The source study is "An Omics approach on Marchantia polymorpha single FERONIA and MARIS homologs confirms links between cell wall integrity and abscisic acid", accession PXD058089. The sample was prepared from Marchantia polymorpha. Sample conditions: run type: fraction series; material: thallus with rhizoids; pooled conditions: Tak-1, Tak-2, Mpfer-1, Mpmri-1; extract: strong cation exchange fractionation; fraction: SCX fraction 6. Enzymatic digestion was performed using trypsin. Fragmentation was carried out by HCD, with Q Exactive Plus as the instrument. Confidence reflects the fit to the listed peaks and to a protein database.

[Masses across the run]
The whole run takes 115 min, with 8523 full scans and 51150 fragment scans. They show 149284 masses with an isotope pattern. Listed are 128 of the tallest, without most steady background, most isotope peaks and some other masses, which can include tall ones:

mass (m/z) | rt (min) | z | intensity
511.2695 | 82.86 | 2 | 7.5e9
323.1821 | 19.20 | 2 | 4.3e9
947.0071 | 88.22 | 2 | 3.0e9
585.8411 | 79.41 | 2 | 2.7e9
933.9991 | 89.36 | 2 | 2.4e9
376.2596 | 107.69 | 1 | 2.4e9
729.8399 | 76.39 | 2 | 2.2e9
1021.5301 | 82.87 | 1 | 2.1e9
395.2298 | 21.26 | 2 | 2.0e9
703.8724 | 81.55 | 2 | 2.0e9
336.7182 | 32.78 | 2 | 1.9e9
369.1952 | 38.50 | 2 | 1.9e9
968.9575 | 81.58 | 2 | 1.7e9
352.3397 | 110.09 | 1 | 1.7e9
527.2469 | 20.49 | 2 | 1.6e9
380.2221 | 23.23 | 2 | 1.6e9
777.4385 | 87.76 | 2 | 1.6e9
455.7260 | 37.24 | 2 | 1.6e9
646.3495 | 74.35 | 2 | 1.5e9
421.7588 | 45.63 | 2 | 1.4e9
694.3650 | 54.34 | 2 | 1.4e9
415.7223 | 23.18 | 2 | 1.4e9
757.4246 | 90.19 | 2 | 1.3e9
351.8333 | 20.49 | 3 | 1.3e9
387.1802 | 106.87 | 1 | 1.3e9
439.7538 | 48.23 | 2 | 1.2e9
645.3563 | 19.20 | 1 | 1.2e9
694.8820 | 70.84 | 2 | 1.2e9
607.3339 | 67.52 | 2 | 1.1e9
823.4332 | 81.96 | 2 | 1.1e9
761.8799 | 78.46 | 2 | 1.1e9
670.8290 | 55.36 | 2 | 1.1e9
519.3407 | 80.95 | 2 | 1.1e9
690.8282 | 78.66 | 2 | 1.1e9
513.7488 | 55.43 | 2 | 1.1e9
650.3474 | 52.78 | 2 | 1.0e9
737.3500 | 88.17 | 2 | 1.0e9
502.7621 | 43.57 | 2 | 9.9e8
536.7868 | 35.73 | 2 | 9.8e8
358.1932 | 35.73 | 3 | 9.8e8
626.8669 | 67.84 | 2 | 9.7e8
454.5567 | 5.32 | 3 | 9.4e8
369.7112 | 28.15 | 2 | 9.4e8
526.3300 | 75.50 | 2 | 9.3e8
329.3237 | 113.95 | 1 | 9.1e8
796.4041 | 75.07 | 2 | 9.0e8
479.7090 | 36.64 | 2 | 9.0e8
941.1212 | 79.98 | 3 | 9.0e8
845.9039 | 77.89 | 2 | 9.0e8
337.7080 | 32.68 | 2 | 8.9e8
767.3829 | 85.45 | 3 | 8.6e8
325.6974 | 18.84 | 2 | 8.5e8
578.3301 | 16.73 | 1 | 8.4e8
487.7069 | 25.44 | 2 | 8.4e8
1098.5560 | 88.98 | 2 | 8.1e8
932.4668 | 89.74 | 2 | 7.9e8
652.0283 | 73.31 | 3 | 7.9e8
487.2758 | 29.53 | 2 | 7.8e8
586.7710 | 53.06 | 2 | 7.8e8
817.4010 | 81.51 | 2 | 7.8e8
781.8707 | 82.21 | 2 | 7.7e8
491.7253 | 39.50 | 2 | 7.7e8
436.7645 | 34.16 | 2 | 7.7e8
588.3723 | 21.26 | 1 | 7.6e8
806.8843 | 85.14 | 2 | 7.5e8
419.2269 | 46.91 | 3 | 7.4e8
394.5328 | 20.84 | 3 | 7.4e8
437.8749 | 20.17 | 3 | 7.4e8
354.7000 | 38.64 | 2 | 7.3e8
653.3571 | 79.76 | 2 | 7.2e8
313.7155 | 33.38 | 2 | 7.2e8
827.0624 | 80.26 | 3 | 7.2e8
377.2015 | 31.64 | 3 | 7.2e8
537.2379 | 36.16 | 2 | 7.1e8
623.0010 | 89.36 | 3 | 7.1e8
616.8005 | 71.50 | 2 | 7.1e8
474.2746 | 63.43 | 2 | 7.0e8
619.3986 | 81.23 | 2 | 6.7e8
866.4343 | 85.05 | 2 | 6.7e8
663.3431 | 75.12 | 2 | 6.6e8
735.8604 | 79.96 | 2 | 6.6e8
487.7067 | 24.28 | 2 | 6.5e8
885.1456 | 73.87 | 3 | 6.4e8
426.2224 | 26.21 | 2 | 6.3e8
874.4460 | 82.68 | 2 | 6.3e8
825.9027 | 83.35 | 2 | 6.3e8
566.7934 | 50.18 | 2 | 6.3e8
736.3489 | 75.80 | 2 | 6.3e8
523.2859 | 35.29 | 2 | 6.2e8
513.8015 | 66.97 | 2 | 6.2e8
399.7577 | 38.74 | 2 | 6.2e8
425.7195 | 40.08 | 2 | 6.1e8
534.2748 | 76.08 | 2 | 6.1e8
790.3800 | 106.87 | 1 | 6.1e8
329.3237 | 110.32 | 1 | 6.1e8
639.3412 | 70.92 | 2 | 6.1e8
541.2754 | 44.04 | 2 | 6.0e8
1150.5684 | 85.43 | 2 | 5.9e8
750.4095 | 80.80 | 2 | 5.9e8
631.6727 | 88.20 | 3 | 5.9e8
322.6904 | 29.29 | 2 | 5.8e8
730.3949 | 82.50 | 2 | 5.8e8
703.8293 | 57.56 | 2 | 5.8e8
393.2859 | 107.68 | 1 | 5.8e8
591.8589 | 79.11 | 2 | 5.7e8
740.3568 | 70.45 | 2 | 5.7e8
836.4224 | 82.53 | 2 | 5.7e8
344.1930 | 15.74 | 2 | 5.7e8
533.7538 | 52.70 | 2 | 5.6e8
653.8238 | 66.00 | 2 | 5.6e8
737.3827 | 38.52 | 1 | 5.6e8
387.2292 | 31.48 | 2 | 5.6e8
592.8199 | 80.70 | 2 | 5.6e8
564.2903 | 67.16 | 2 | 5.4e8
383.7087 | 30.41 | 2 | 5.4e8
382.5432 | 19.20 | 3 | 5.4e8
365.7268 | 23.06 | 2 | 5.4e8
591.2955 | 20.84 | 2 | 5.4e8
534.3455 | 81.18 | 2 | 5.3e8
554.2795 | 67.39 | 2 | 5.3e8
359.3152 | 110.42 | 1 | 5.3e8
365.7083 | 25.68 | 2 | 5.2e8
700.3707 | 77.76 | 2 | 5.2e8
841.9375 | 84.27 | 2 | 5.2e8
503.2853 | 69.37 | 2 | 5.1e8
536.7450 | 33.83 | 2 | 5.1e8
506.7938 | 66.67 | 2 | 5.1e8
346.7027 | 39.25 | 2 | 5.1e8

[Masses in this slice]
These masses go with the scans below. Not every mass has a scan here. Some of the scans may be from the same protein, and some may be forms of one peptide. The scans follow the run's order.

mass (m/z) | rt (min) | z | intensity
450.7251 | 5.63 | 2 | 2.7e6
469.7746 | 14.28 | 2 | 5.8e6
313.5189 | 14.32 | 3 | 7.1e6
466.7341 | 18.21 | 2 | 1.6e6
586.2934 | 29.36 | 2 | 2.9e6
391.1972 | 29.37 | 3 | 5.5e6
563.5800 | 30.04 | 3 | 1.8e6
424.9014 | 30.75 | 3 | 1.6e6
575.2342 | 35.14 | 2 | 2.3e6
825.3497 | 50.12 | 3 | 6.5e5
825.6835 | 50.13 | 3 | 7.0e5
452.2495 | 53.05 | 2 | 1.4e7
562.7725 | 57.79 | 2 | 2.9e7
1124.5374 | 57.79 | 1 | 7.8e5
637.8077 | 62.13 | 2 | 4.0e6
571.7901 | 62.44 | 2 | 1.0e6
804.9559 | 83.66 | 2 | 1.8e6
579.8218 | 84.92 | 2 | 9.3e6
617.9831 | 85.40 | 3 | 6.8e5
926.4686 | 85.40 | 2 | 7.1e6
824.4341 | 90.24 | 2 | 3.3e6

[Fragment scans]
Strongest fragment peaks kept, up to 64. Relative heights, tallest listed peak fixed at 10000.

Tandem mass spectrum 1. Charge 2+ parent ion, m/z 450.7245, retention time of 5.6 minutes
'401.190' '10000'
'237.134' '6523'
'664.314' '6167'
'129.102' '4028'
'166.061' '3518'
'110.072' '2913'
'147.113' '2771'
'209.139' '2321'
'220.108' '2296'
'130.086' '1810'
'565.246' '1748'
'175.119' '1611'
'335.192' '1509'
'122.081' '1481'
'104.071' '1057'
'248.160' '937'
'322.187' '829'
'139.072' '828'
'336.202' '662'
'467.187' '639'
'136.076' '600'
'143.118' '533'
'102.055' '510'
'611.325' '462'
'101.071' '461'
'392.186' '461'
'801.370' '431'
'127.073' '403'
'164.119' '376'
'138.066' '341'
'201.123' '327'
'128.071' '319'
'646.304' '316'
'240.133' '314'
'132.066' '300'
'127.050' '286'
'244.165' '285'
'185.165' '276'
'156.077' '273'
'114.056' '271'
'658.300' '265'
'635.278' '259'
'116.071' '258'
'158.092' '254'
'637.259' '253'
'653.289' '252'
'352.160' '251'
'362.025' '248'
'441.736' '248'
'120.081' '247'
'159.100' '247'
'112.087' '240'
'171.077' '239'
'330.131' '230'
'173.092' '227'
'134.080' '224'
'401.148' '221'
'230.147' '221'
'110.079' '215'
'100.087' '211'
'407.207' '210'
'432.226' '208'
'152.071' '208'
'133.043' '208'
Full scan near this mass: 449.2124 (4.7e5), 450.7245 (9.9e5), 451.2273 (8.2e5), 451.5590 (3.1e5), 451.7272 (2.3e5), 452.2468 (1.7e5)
Suggested sequence: VHVDDSTK (99%)
Marked peaks: y1 = 147.113; y2 = 248.160; y3 = 335.192; y5 = 565.246; y6 = 664.314; y7 = 801.370; y7^2 = 401.190; b2 = 237.134; b3 = 336.202; b6 = 653.289; y1-18 = 129.102; y1-17 = 130.086; y2-18 = 230.147; y6-18 = 646.304; y7-18^2 = 392.186; b6-18 = 635.278; a2 = 209.139; int(VDD) = 330.131; int(HVD) = 352.160; int(HVDD) = 467.187; immonium H = 110.072

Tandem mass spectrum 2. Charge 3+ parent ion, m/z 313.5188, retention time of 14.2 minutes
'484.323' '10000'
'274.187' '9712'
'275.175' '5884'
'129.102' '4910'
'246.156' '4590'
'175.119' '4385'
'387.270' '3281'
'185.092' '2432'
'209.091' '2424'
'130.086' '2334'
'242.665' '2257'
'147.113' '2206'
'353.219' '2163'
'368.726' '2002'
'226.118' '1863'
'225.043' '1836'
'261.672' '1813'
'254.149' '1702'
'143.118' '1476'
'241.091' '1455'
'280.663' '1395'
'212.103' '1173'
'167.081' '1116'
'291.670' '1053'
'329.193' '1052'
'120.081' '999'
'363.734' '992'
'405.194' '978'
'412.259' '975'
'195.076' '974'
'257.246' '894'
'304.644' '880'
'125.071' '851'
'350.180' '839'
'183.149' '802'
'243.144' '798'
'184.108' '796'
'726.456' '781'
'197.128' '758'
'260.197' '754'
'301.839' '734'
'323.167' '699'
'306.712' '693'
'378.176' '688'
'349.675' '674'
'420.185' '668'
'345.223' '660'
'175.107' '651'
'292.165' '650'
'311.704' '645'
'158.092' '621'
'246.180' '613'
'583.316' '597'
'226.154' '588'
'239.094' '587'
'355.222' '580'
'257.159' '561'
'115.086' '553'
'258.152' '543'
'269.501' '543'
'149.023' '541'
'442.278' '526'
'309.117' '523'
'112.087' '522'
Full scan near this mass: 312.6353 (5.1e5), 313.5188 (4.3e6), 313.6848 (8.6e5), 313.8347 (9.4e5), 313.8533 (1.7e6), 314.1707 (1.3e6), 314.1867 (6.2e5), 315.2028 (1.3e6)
Suggested sequence: DPNKPIVR (99%)
Marked peaks: y1 = 175.119; y2 = 274.187; y3 = 387.270; y4 = 484.323; y4^2 = 242.665; y5^2 = 306.712; y6 = 726.456; y6^2 = 363.734; y7^2 = 412.259; y7^3 = 275.175; y1-17 = 158.092; y2-17 = 257.159; y6-17^2 = 355.222; b2-18 = 195.076; b3-18 = 309.117; a2 = 185.092; immonium R-17 = 112.087

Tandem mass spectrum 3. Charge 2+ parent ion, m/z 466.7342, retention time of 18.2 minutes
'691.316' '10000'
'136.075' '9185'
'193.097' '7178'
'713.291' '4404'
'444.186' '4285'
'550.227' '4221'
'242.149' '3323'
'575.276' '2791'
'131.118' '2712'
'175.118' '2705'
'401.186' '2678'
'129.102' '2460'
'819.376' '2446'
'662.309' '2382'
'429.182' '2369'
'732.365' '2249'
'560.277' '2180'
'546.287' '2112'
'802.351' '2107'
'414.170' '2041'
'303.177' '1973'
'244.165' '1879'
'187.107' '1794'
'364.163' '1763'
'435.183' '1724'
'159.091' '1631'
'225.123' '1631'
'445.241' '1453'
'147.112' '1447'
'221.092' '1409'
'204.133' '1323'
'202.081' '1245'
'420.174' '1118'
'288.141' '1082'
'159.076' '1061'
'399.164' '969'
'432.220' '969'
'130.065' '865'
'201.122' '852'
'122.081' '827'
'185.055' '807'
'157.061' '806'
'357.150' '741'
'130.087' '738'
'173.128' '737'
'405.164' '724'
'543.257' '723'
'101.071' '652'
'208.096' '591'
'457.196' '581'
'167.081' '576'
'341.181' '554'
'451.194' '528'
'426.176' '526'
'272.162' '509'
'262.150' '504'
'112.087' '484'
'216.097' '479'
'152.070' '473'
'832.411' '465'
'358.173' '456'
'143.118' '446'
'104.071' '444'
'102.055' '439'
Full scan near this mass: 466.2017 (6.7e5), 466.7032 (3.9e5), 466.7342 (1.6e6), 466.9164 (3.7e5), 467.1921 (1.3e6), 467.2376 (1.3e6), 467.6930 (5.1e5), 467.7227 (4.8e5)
Suggested sequence: IQMQEQR (99%)
Marked peaks: y1 = 175.118; y2 = 303.177; y3 = 432.220; y4 = 560.277; y5 = 691.316; y6 = 819.376; b2 = 242.149; y6-17 = 802.351; y6-18^2 = 401.186; b2-17 = 225.123; immonium Q = 101.071; immonium E = 102.055; immonium R-17 = 112.087

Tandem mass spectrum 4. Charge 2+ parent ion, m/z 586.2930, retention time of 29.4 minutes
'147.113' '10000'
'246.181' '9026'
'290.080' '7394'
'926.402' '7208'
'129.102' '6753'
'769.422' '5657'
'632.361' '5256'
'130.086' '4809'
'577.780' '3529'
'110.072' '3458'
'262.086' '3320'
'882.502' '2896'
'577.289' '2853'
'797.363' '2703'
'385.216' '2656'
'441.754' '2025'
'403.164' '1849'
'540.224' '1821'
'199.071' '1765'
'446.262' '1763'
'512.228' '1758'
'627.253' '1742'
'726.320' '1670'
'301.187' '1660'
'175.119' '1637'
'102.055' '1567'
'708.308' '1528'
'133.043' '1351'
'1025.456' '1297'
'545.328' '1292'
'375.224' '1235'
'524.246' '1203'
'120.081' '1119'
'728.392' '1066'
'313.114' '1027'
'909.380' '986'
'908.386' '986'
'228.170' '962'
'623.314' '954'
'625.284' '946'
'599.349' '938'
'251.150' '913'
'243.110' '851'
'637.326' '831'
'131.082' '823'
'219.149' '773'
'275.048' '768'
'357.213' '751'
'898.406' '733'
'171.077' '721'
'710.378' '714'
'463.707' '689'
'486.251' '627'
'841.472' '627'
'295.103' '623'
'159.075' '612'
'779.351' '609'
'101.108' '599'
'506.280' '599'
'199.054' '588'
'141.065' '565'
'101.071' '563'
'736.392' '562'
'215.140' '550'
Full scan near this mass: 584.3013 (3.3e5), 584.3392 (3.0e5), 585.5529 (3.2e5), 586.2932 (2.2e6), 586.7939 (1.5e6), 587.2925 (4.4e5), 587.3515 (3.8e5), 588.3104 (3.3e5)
Suggested sequence: C(cam)ELHSVAEVK (99%)
Marked peaks: y1 = 147.113; y2 = 246.181; y3 = 375.224; y4 = 446.262; y5 = 545.328; y6 = 632.361; y7 = 769.422; y7^2 = 385.216; y8 = 882.502; y8^2 = 441.754; y9^2 = 506.280; b2 = 290.080; b3 = 403.164; b4 = 540.224; b5 = 627.253; b6 = 726.320; b7 = 797.363; b8 = 926.402; b8^2 = 463.707; b9 = 1025.456; y1-18 = 129.102; y1-17 = 130.086; y2-18 = 228.170; y3-18 = 357.213; b6-18 = 708.308; b7-18 = 779.351; b8-18 = 908.386; a1 = 133.043; a2 = 262.086; a4 = 512.228; a8 = 898.406; p-18^2 = 577.289; p-17^2 = 577.780; int(LH) = 251.150; immonium K = 101.108; immonium E = 102.055; immonium H = 110.072

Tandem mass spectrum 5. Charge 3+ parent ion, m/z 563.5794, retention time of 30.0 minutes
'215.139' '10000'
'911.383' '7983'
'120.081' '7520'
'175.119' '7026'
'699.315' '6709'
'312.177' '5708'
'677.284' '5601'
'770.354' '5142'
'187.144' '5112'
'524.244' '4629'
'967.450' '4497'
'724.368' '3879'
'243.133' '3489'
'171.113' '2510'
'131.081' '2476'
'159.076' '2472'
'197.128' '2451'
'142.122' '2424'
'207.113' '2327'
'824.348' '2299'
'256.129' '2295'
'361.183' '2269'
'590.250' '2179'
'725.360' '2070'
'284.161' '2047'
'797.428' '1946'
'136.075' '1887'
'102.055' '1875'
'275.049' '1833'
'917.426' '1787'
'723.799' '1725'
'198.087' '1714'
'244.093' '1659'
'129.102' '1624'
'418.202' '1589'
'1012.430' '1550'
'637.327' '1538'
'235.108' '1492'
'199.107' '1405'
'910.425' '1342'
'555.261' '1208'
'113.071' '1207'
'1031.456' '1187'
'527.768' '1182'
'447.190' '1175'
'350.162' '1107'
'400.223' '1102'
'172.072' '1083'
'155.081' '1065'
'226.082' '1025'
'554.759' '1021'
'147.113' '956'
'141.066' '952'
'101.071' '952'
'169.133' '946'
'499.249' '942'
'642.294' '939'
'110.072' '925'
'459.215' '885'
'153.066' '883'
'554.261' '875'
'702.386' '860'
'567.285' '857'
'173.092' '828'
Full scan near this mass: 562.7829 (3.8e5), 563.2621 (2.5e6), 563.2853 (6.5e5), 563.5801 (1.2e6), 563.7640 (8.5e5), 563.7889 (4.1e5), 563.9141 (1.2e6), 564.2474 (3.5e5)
Suggested sequence: LENGDENFAGSQDHR (99%)
Marked peaks: y1 = 175.119; y2 = 312.177; y4 = 555.261; y5 = 642.294; y6 = 699.315; y6^2 = 350.162; y7 = 770.354; y8 = 917.426; y8^2 = 459.215; y9 = 1031.456; y13^2 = 723.799; b2 = 243.133; a2 = 215.139; immonium Q = 101.071; immonium E = 102.055; immonium H = 110.072; immonium F = 120.081
Probably mixed in: LTSFSGDQDR [z=2] - y3 = 418.202; y5 = 590.250; y6 = 677.284; y7 = 824.348; y8 = 911.383; y9 = 1012.430

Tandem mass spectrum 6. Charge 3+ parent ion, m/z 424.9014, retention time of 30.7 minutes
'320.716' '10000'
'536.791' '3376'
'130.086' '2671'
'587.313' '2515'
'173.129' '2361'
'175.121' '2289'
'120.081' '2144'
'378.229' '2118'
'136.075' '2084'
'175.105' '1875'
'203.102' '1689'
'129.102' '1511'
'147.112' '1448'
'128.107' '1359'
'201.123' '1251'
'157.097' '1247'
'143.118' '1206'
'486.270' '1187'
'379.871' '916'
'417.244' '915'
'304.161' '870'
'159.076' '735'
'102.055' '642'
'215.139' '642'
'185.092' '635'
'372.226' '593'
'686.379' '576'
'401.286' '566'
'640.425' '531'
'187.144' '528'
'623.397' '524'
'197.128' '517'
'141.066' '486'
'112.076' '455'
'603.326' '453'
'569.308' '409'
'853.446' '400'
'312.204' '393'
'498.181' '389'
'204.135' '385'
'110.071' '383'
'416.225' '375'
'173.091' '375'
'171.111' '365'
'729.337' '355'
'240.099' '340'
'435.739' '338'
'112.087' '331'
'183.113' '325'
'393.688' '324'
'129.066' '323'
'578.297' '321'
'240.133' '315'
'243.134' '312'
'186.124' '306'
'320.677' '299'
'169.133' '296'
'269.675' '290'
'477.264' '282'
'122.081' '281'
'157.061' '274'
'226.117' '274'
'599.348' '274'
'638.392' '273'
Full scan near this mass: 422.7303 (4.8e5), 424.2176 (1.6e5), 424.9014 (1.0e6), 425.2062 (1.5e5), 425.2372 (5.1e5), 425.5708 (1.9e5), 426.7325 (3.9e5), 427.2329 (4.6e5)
Suggested sequence: VTTTDDPVIRR (99%)
Marked peaks: y1 = 175.121; y5 = 640.425; y5^2 = 320.716; y6^2 = 378.229; y7^2 = 435.739; y8^2 = 486.270; y9^2 = 536.791; y10^2 = 587.313; b2 = 201.123; y5-17 = 623.397; y5-17^2 = 312.204; y7-17 = 853.446; y8-18^2 = 477.264; b2-18 = 183.113; a2 = 173.129; int(PV-28) = 169.133; int(TT-18) = 185.092; int(PV) = 197.128; int(TT) = 203.102; immonium R-17 = 112.087

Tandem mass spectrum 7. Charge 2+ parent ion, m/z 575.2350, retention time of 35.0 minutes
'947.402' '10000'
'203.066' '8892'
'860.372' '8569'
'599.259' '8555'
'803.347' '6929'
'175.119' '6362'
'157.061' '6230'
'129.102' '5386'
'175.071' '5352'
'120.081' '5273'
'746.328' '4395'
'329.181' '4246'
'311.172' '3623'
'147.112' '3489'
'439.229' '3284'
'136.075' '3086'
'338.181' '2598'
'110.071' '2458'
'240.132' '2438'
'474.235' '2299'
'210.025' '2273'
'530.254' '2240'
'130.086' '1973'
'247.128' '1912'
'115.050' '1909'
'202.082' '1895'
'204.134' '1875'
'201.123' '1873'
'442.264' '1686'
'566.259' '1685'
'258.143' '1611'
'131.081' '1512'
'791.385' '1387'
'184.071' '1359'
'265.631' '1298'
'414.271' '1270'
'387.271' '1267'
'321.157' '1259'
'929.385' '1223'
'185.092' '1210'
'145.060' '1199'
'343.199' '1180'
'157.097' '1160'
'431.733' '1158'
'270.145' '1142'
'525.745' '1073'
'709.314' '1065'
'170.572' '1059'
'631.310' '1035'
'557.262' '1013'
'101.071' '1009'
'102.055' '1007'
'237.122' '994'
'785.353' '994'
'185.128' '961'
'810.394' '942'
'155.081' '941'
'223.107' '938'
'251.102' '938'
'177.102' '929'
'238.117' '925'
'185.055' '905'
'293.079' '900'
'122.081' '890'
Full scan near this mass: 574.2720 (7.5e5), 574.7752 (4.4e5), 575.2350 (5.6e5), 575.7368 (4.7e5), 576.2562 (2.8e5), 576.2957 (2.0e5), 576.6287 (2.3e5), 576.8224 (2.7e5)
Suggested sequence: SDSGGFC(cam)TYR (99%)
Marked peaks: y1 = 175.119; y2 = 338.181; y3 = 439.229; y4 = 599.259; y5 = 746.328; y6 = 803.347; y7 = 860.372; y8 = 947.402; b2 = 203.066; y2-17 = 321.157; y8-18 = 929.385; b2-18 = 185.055; a2 = 175.071; int(GG) = 115.050; int(SG) = 145.060; int(SGG-18) = 184.071; int(SGG) = 202.082; immonium F = 120.081; immonium Y = 136.075

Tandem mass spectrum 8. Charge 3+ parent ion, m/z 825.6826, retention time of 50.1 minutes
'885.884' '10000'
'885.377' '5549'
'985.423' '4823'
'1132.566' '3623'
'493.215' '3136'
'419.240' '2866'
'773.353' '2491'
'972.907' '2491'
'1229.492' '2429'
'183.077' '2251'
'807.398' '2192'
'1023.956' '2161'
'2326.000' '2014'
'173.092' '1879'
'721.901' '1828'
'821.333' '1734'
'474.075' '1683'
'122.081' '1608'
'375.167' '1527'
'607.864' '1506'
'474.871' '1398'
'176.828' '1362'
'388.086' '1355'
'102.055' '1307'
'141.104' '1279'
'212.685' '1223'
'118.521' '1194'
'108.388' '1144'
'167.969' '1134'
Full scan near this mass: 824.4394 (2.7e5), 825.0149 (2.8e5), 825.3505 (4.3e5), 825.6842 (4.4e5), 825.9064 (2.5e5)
Suggested sequence: EANNTSSPGEGTVEDPDGC(cam)HPFR isolated at M+2 (55%); another sequence or form (45%)
Marked peaks: y3 = 419.240; y6 = 773.353; y8 = 985.423; y8^2 = 493.215; y10 = 1229.492; y16^2 = 885.377; b2-18 = 183.077; a1 = 102.055; a2 = 173.092; y16^2 13C = 885.884

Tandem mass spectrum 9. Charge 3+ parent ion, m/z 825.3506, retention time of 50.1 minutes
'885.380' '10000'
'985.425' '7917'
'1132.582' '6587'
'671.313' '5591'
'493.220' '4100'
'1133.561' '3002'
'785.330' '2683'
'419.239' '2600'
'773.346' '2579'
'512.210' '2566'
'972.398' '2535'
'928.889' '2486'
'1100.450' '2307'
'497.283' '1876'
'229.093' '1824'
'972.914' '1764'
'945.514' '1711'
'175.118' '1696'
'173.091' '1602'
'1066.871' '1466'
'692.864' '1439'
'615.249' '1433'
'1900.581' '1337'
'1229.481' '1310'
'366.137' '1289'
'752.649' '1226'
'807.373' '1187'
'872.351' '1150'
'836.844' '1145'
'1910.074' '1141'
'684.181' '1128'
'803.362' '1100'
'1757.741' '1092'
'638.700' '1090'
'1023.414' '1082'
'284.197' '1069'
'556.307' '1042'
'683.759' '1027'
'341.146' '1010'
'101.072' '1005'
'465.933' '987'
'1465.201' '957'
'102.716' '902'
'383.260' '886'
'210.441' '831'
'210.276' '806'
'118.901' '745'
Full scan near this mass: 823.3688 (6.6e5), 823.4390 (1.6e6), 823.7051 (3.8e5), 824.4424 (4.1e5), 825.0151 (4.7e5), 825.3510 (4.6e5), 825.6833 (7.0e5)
Suggested sequence: EANNTSSPGEGTVEDPDGC(cam)HPFR isolated at M+1 (99%)
Marked peaks: y1 = 175.118; y3 = 419.239; y4 = 556.307; y6 = 773.346; y8 = 985.425; y8^2 = 493.220; y9 = 1100.450; y10 = 1229.481; y10^2 = 615.249; y15^2 = 836.844; y16^2 = 885.380; y17^2 = 928.889; y18^2 = 972.398; b18 = 1757.741; b5-18 = 512.210; a2 = 173.091; int(NN) = 229.093; int(PGEG) = 341.146

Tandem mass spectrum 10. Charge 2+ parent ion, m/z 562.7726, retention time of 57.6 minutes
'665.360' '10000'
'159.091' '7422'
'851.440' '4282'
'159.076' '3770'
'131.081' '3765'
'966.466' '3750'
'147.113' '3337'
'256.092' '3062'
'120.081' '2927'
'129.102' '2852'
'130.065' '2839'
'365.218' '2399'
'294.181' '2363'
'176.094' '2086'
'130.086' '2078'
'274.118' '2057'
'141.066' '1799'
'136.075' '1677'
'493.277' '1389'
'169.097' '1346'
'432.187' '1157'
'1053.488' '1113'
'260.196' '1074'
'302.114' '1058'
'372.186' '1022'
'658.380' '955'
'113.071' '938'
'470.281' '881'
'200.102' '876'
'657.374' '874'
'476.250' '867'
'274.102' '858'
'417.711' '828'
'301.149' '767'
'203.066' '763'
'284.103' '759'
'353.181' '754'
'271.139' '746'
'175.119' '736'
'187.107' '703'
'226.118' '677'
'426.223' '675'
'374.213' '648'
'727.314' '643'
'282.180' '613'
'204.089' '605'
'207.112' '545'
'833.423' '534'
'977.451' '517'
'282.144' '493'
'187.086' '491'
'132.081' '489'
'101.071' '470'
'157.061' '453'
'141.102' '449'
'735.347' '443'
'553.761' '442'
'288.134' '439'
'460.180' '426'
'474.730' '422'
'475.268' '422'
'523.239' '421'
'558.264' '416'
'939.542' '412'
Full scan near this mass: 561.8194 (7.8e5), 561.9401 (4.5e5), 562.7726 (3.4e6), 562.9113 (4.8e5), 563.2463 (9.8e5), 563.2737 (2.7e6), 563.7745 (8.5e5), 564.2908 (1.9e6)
Suggested sequence: ASDWTAQAFK (99%)
Marked peaks: y1 = 147.113; y2 = 294.181; y3 = 365.218; y4 = 493.277; y6 = 665.360; y7 = 851.440; y7^2 = 426.223; y8 = 966.466; y9 = 1053.488; b2 = 159.076; b3 = 274.102; b4 = 460.180; y1-18 = 129.102; y1-17 = 130.086; y4-18 = 475.268; y4-17 = 476.250; y7-18 = 833.423; y7-17^2 = 417.711; y8-18^2 = 474.730; b2-18 = 141.066; b3-18 = 256.092; a2 = 131.081; a4 = 432.187; p-18^2 = 553.761; int(AQ) = 200.102; int(SD) = 203.066; int(AQA) = 271.139; int(DW-28) = 274.118; int(WT) = 288.134; int(TAQ) = 301.149; int(DW) = 302.114; int(TAQA) = 372.186; immonium Q = 101.071; immonium F = 120.081; immonium W = 159.091

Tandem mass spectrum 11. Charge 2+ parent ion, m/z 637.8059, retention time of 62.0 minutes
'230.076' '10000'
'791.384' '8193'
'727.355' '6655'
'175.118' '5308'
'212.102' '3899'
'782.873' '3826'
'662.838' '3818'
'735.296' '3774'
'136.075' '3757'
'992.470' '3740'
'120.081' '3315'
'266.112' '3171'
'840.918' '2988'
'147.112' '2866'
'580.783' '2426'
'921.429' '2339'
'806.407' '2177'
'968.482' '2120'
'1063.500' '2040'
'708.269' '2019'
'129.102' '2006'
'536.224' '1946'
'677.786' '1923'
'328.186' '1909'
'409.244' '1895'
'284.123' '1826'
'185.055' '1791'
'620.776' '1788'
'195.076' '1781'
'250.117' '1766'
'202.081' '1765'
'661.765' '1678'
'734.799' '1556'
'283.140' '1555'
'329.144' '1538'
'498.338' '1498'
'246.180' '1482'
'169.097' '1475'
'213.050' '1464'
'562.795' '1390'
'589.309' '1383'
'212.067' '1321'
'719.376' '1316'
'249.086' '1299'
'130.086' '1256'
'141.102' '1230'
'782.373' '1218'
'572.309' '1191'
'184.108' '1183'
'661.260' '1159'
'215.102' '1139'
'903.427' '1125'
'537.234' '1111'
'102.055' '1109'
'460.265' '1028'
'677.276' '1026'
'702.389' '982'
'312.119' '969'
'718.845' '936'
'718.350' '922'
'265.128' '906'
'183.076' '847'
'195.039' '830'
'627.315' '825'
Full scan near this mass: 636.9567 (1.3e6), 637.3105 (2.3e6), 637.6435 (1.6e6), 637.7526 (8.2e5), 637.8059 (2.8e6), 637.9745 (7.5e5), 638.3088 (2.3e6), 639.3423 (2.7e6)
Suggested sequence: NPAADSFYYVK (99%)
Marked peaks: y1 = 147.112; y2 = 246.180; y3 = 409.244; y4 = 572.309; y5 = 719.376; y6 = 806.407; y7 = 921.429; y8 = 992.470; y9 = 1063.500; y10^2 = 580.783; b2 = 212.102; b3 = 283.140; y1-18 = 129.102; y1-17 = 130.086; y7-18 = 903.427; b2-17 = 195.076; b3-18 = 265.128; b3-17 = 266.112; a2 = 184.108; immonium F = 120.081; immonium Y = 136.075

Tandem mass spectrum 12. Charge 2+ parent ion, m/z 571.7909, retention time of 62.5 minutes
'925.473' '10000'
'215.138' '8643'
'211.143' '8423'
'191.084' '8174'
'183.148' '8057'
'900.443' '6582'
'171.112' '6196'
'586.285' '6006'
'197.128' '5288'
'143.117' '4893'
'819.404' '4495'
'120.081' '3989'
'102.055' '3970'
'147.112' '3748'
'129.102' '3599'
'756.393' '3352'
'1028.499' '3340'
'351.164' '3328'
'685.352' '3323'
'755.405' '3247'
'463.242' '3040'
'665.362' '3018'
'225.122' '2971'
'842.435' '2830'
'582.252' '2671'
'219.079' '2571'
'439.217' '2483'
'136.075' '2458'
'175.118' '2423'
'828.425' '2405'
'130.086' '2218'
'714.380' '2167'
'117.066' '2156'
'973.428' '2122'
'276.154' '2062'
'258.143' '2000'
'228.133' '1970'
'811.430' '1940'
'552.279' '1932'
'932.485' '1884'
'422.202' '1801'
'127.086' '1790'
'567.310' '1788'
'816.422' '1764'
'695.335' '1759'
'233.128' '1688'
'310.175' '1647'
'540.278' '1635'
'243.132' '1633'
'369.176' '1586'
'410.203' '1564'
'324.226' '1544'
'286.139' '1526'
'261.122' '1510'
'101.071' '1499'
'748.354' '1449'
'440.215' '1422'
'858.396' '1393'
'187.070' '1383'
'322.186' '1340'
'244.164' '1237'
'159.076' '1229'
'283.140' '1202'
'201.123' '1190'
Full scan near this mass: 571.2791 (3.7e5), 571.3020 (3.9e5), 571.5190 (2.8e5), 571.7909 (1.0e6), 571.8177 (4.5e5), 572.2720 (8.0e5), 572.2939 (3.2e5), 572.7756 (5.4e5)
Suggested sequence: ELGSAVFYEK (99%)
Marked peaks: y1 = 147.112; y2 = 276.154; y3 = 439.217; y4 = 586.285; y5 = 685.352; y6 = 756.393; y8 = 900.443; b2 = 243.132; y1-18 = 129.102; y1-17 = 130.086; y2-18 = 258.143; b2-18 = 225.122; b4-18 = 369.176; b5-18 = 440.215; a1 = 102.055; a2 = 215.138; int(VFY) = 410.203; immonium F = 120.081; immonium Y = 136.075
Probably mixed in: GLDYIYEDR [z=2] - b2 = 171.112; y1 = 175.118; b3 = 286.139; y4 = 582.252; y5 = 695.335; y6 = 858.396; y7 = 973.428

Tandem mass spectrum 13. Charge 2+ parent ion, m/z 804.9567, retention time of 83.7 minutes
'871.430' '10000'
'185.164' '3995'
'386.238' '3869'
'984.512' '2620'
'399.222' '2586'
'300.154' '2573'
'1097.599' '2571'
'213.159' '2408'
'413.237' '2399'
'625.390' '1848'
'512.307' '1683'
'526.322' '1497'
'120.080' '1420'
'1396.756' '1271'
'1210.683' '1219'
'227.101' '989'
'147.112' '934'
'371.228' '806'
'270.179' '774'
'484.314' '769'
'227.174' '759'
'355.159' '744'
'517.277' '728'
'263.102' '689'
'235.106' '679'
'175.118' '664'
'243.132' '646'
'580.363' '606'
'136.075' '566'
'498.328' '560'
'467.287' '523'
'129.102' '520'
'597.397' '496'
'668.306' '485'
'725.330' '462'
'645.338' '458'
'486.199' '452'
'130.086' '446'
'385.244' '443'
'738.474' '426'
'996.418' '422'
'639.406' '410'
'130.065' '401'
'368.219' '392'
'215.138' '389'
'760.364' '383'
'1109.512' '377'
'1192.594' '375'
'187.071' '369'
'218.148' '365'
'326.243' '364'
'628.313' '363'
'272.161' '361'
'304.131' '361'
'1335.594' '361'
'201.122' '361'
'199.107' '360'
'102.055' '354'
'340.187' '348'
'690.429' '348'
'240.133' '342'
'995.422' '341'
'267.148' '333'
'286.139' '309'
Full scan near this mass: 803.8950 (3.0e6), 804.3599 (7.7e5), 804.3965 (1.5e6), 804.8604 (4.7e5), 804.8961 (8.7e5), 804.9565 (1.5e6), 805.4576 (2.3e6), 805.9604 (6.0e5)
Suggested sequence: VIGEILLPEQMPAAK (99%)
Marked peaks: y1 = 147.112; y2 = 218.148; y4 = 386.238; y5 = 517.277; y6 = 645.338; y8 = 871.430; y9 = 984.512; y10 = 1097.599; y11 = 1210.683; y13 = 1396.756; b2 = 213.159; b3 = 270.179; b4 = 399.222; b5 = 512.307; b6 = 625.390; b7 = 738.474; y1-18 = 129.102; y1-17 = 130.086; y2-17 = 201.122; y3-17 = 272.161; y6-17 = 628.313; a2 = 185.164; a4 = 371.228; a5 = 484.314; a6 = 597.397; int(GE) = 187.071; int(PE-28) = 199.107; int(EI-28) = 215.138; int(PE) = 227.101; int(IL) = 227.174; int(PAA) = 240.133; int(EI) = 243.132; int(IGE) = 300.154; int(LPE) = 340.187; int(PEQ) = 355.159; int(IGEI) = 413.237; int(PEQM) = 486.199; immonium E = 102.055

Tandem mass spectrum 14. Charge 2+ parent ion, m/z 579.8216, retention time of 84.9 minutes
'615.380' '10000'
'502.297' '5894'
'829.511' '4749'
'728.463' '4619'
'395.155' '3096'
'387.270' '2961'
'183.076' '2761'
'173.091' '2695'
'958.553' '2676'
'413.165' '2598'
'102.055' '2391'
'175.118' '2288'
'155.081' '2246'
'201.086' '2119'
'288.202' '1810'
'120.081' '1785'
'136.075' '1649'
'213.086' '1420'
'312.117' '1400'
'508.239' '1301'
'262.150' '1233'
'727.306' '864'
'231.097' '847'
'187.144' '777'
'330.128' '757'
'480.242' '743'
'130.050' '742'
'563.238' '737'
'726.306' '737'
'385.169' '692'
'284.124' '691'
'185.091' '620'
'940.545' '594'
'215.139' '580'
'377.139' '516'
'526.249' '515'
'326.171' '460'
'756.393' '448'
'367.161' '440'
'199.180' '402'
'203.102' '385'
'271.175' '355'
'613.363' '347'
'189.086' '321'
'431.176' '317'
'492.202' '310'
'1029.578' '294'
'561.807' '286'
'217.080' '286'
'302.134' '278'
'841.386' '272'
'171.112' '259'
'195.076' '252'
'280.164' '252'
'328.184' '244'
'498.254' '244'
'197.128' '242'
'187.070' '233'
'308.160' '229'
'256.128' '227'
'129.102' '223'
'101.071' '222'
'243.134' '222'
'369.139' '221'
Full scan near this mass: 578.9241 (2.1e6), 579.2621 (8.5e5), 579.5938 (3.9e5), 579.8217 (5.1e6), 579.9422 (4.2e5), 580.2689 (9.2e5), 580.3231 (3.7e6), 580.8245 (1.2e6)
Suggested sequence: EAETLLDVLR (99%)
Marked peaks: y1 = 175.118; y2 = 288.202; y3 = 387.270; y4 = 502.297; y5 = 615.380; y6 = 728.463; y7 = 829.511; y8 = 958.553; b2 = 201.086; b3 = 330.128; b4 = 431.176; y2-17 = 271.175; y8-18 = 940.545; b2-18 = 183.076; b3-18 = 312.117; b4-18 = 413.165; b5-18 = 526.249; a1 = 102.055; a2 = 173.091; a3 = 302.134; int(TL-28) = 187.144; int(TL-18) = 197.128; int(ET-28) = 203.102; int(ET-18) = 213.086; int(TL) = 215.139; int(ET) = 231.097; int(LDV) = 328.184

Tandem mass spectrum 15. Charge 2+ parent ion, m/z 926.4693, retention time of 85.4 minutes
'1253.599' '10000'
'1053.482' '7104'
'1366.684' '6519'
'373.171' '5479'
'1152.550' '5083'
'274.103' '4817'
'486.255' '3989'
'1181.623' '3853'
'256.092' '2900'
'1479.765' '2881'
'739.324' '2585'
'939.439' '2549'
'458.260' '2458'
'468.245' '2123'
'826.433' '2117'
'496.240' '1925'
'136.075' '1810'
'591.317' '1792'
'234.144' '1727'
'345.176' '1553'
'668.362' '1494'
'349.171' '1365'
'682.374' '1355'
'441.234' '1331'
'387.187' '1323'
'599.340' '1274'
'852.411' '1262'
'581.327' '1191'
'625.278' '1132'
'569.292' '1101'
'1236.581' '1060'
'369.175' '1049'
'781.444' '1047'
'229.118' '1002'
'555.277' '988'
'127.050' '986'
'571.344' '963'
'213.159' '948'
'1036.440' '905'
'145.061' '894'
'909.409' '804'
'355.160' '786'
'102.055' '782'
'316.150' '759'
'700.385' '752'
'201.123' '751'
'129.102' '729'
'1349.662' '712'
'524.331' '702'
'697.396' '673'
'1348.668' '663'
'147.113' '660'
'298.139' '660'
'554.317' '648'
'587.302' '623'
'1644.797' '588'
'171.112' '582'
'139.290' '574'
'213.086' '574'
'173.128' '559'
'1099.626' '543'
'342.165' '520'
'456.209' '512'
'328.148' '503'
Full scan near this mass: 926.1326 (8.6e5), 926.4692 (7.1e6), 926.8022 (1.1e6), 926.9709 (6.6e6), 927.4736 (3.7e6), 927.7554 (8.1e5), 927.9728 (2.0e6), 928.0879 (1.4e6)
Suggested sequence: GSEVLLTVNSLNEFDSK (99%)
Marked peaks: y1 = 147.113; y2 = 234.144; y3 = 349.171; y4 = 496.240; y5 = 625.278; y6 = 739.324; y7 = 852.411; y8 = 939.439; y9 = 1053.482; y10 = 1152.550; y11 = 1253.599; y12 = 1366.684; y13 = 1479.765; b2 = 145.061; b3 = 274.103; b4 = 373.171; b5 = 486.255; b6 = 599.340; b7 = 700.385; y1-18 = 129.102; y11-17 = 1236.581; y12-18 = 1348.668; y12-17 = 1349.662; b2-18 = 127.050; b3-18 = 256.092; b4-18 = 355.160; b5-18 = 468.245; b6-18 = 581.327; b7-18 = 682.374; b8-18 = 781.444; a4 = 345.176; a5 = 458.260; a6 = 571.344; int(TV-28) = 173.128; int(TV) = 201.123; int(VL) = 213.159; int(EV) = 229.118; int(SEV-18) = 298.139; int(SEV) = 316.150; immonium E = 102.055

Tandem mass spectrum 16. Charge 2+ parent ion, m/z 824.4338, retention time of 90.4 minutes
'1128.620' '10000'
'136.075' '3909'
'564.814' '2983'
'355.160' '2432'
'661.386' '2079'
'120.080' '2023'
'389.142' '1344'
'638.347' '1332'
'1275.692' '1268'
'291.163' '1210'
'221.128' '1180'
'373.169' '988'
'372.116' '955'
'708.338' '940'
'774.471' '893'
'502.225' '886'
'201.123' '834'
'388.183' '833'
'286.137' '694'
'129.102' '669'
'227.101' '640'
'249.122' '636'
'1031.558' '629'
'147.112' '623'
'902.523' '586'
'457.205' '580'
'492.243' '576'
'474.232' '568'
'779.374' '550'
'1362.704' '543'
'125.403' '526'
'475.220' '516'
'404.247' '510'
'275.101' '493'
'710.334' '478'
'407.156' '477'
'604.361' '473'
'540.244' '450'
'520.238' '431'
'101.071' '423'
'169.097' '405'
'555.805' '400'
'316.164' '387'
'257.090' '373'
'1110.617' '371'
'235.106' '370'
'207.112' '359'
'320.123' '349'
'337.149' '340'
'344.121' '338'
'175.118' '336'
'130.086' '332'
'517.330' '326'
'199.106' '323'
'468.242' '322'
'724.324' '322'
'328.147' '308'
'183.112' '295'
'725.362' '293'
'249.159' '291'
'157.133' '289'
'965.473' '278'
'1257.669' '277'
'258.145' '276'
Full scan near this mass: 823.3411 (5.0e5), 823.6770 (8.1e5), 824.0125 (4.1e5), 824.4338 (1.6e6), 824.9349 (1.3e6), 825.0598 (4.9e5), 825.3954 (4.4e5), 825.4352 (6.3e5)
Suggested sequence: GDLSFPEQIGSLIGSK (99%)
Marked peaks: y1 = 147.112; y3 = 291.163; y4 = 404.247; y5 = 517.330; y6 = 604.361; y7 = 661.386; y8 = 774.471; y9 = 902.523; y10 = 1031.558; y11 = 1128.620; y11^2 = 564.814; y12 = 1275.692; y12^2 = 638.347; y13 = 1362.704; b3 = 286.137; b4 = 373.169; b5 = 520.238; y1-18 = 129.102; y1-17 = 130.086; y11-18 = 1110.617; y11-18^2 = 555.805; y12-18 = 1257.669; b4-18 = 355.160; b5-18 = 502.225; a3 = 258.145; a5 = 492.243; int(LS-18) = 183.112; int(PE-28) = 199.106; int(LS) = 201.123; int(SF-28) = 207.112; int(PE) = 227.101; int(SF) = 235.106; int(PEQI) = 468.242; immonium Q = 101.071; immonium F = 120.080

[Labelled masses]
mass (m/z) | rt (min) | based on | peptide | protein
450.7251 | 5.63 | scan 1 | VHVDDSTK | Uncharacterized protein (A0A176VIW0)
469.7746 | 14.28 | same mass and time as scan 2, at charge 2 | DPNKPIVR | Eukaryotic translation initiation factor 3 subunit D (A0A176VGQ9)
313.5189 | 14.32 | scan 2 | DPNKPIVR | Eukaryotic translation initiation factor 3 subunit D (A0A176VGQ9)
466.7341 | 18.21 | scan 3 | IQMQEQR | C-terminal of Roc (COR) domain-containing protein (A0AAF6B275)
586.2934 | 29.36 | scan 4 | C(cam)ELHSVAEVK | Eukaryotic translation initiation factor 3 subunit D (A0A176VGQ9)
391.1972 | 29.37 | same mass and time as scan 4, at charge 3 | C(cam)ELHSVAEVK | Eukaryotic translation initiation factor 3 subunit D (A0A176VGQ9)
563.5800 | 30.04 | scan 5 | LENGDENFAGSQDHR | Uncharacterized protein (A0A176VIW0)
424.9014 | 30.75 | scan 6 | VTTTDDPVIRR | Eukaryotic translation initiation factor 3 subunit D (A0A176VGQ9)
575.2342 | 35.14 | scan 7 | SDSGGFC(cam)TYR | Peptidase A1 domain-containing protein (A0A176WIN4)
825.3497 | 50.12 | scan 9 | EANNTSSPGEGTVEDPDGC(cam)HPFR isolated at M+1 | Uncharacterized protein (A0A176VIW0)
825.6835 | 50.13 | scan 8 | EANNTSSPGEGTVEDPDGC(cam)HPFR isolated at M+2 (uncertain) | Uncharacterized protein (A0A176VIW0), if the peptide is right
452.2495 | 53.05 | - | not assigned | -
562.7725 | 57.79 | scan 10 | ASDWTAQAFK | Eukaryotic translation initiation factor 3 subunit D (A0A176VGQ9)
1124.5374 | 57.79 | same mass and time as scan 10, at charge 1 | ASDWTAQAFK | Eukaryotic translation initiation factor 3 subunit D (A0A176VGQ9)
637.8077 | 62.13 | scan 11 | NPAADSFYYVK | Peptidase A1 domain-containing protein (A0A176WIN4)
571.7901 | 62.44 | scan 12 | ELGSAVFYEK | a variant or close relative of C-terminal of Roc (COR) domain-containing protein (A0AAF6B275)
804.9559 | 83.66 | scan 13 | VIGEILLPEQMPAAK | a variant or close relative of C-terminal of Roc (COR) domain-containing protein (A0AAF6B275)
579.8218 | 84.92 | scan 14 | EAETLLDVLR | C-terminal of Roc (COR) domain-containing protein (A0AAF6B275)
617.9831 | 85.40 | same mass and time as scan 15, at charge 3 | GSEVLLTVNSLNEFDSK | Eukaryotic translation initiation factor 3 subunit D (A0A176VGQ9)
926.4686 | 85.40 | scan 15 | GSEVLLTVNSLNEFDSK | Eukaryotic translation initiation factor 3 subunit D (A0A176VGQ9)
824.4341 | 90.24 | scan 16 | GDLSFPEQIGSLIGSK | Peptidase A1 domain-containing protein (A0A176WIN4)

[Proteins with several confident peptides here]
- Scans 1, 5 and 9: 3 peptides of Uncharacterized protein (AXG93_3256s1350, A0A176VIW0). These scans cover residues 607-629, 1015-1022 and 1433-1447 of its 1540 residues. Scan 8 may belong here too.
- Scans 2, 4, 6, 10 and 15: 5 peptides of Eukaryotic translation initiation factor 3 subunit D (AXG93_4794s1230, A0A176VGQ9). These scans cover residues 47-56, 227-237, 374-400 and 508-515 of its 561 residues.
- Scans 3, 12, 13 and 14: 4 peptides of C-terminal of Roc (COR) domain-containing protein (Mp_3g18460, A0AAF6B275) or of its close relatives.
- Scans 7, 11 and 16: 3 peptides of Peptidase A1 domain-containing protein (AXG93_219s1010, A0A176WIN4). These scans cover residues 229-238, 295-310 and 351-361 of its 529 residues.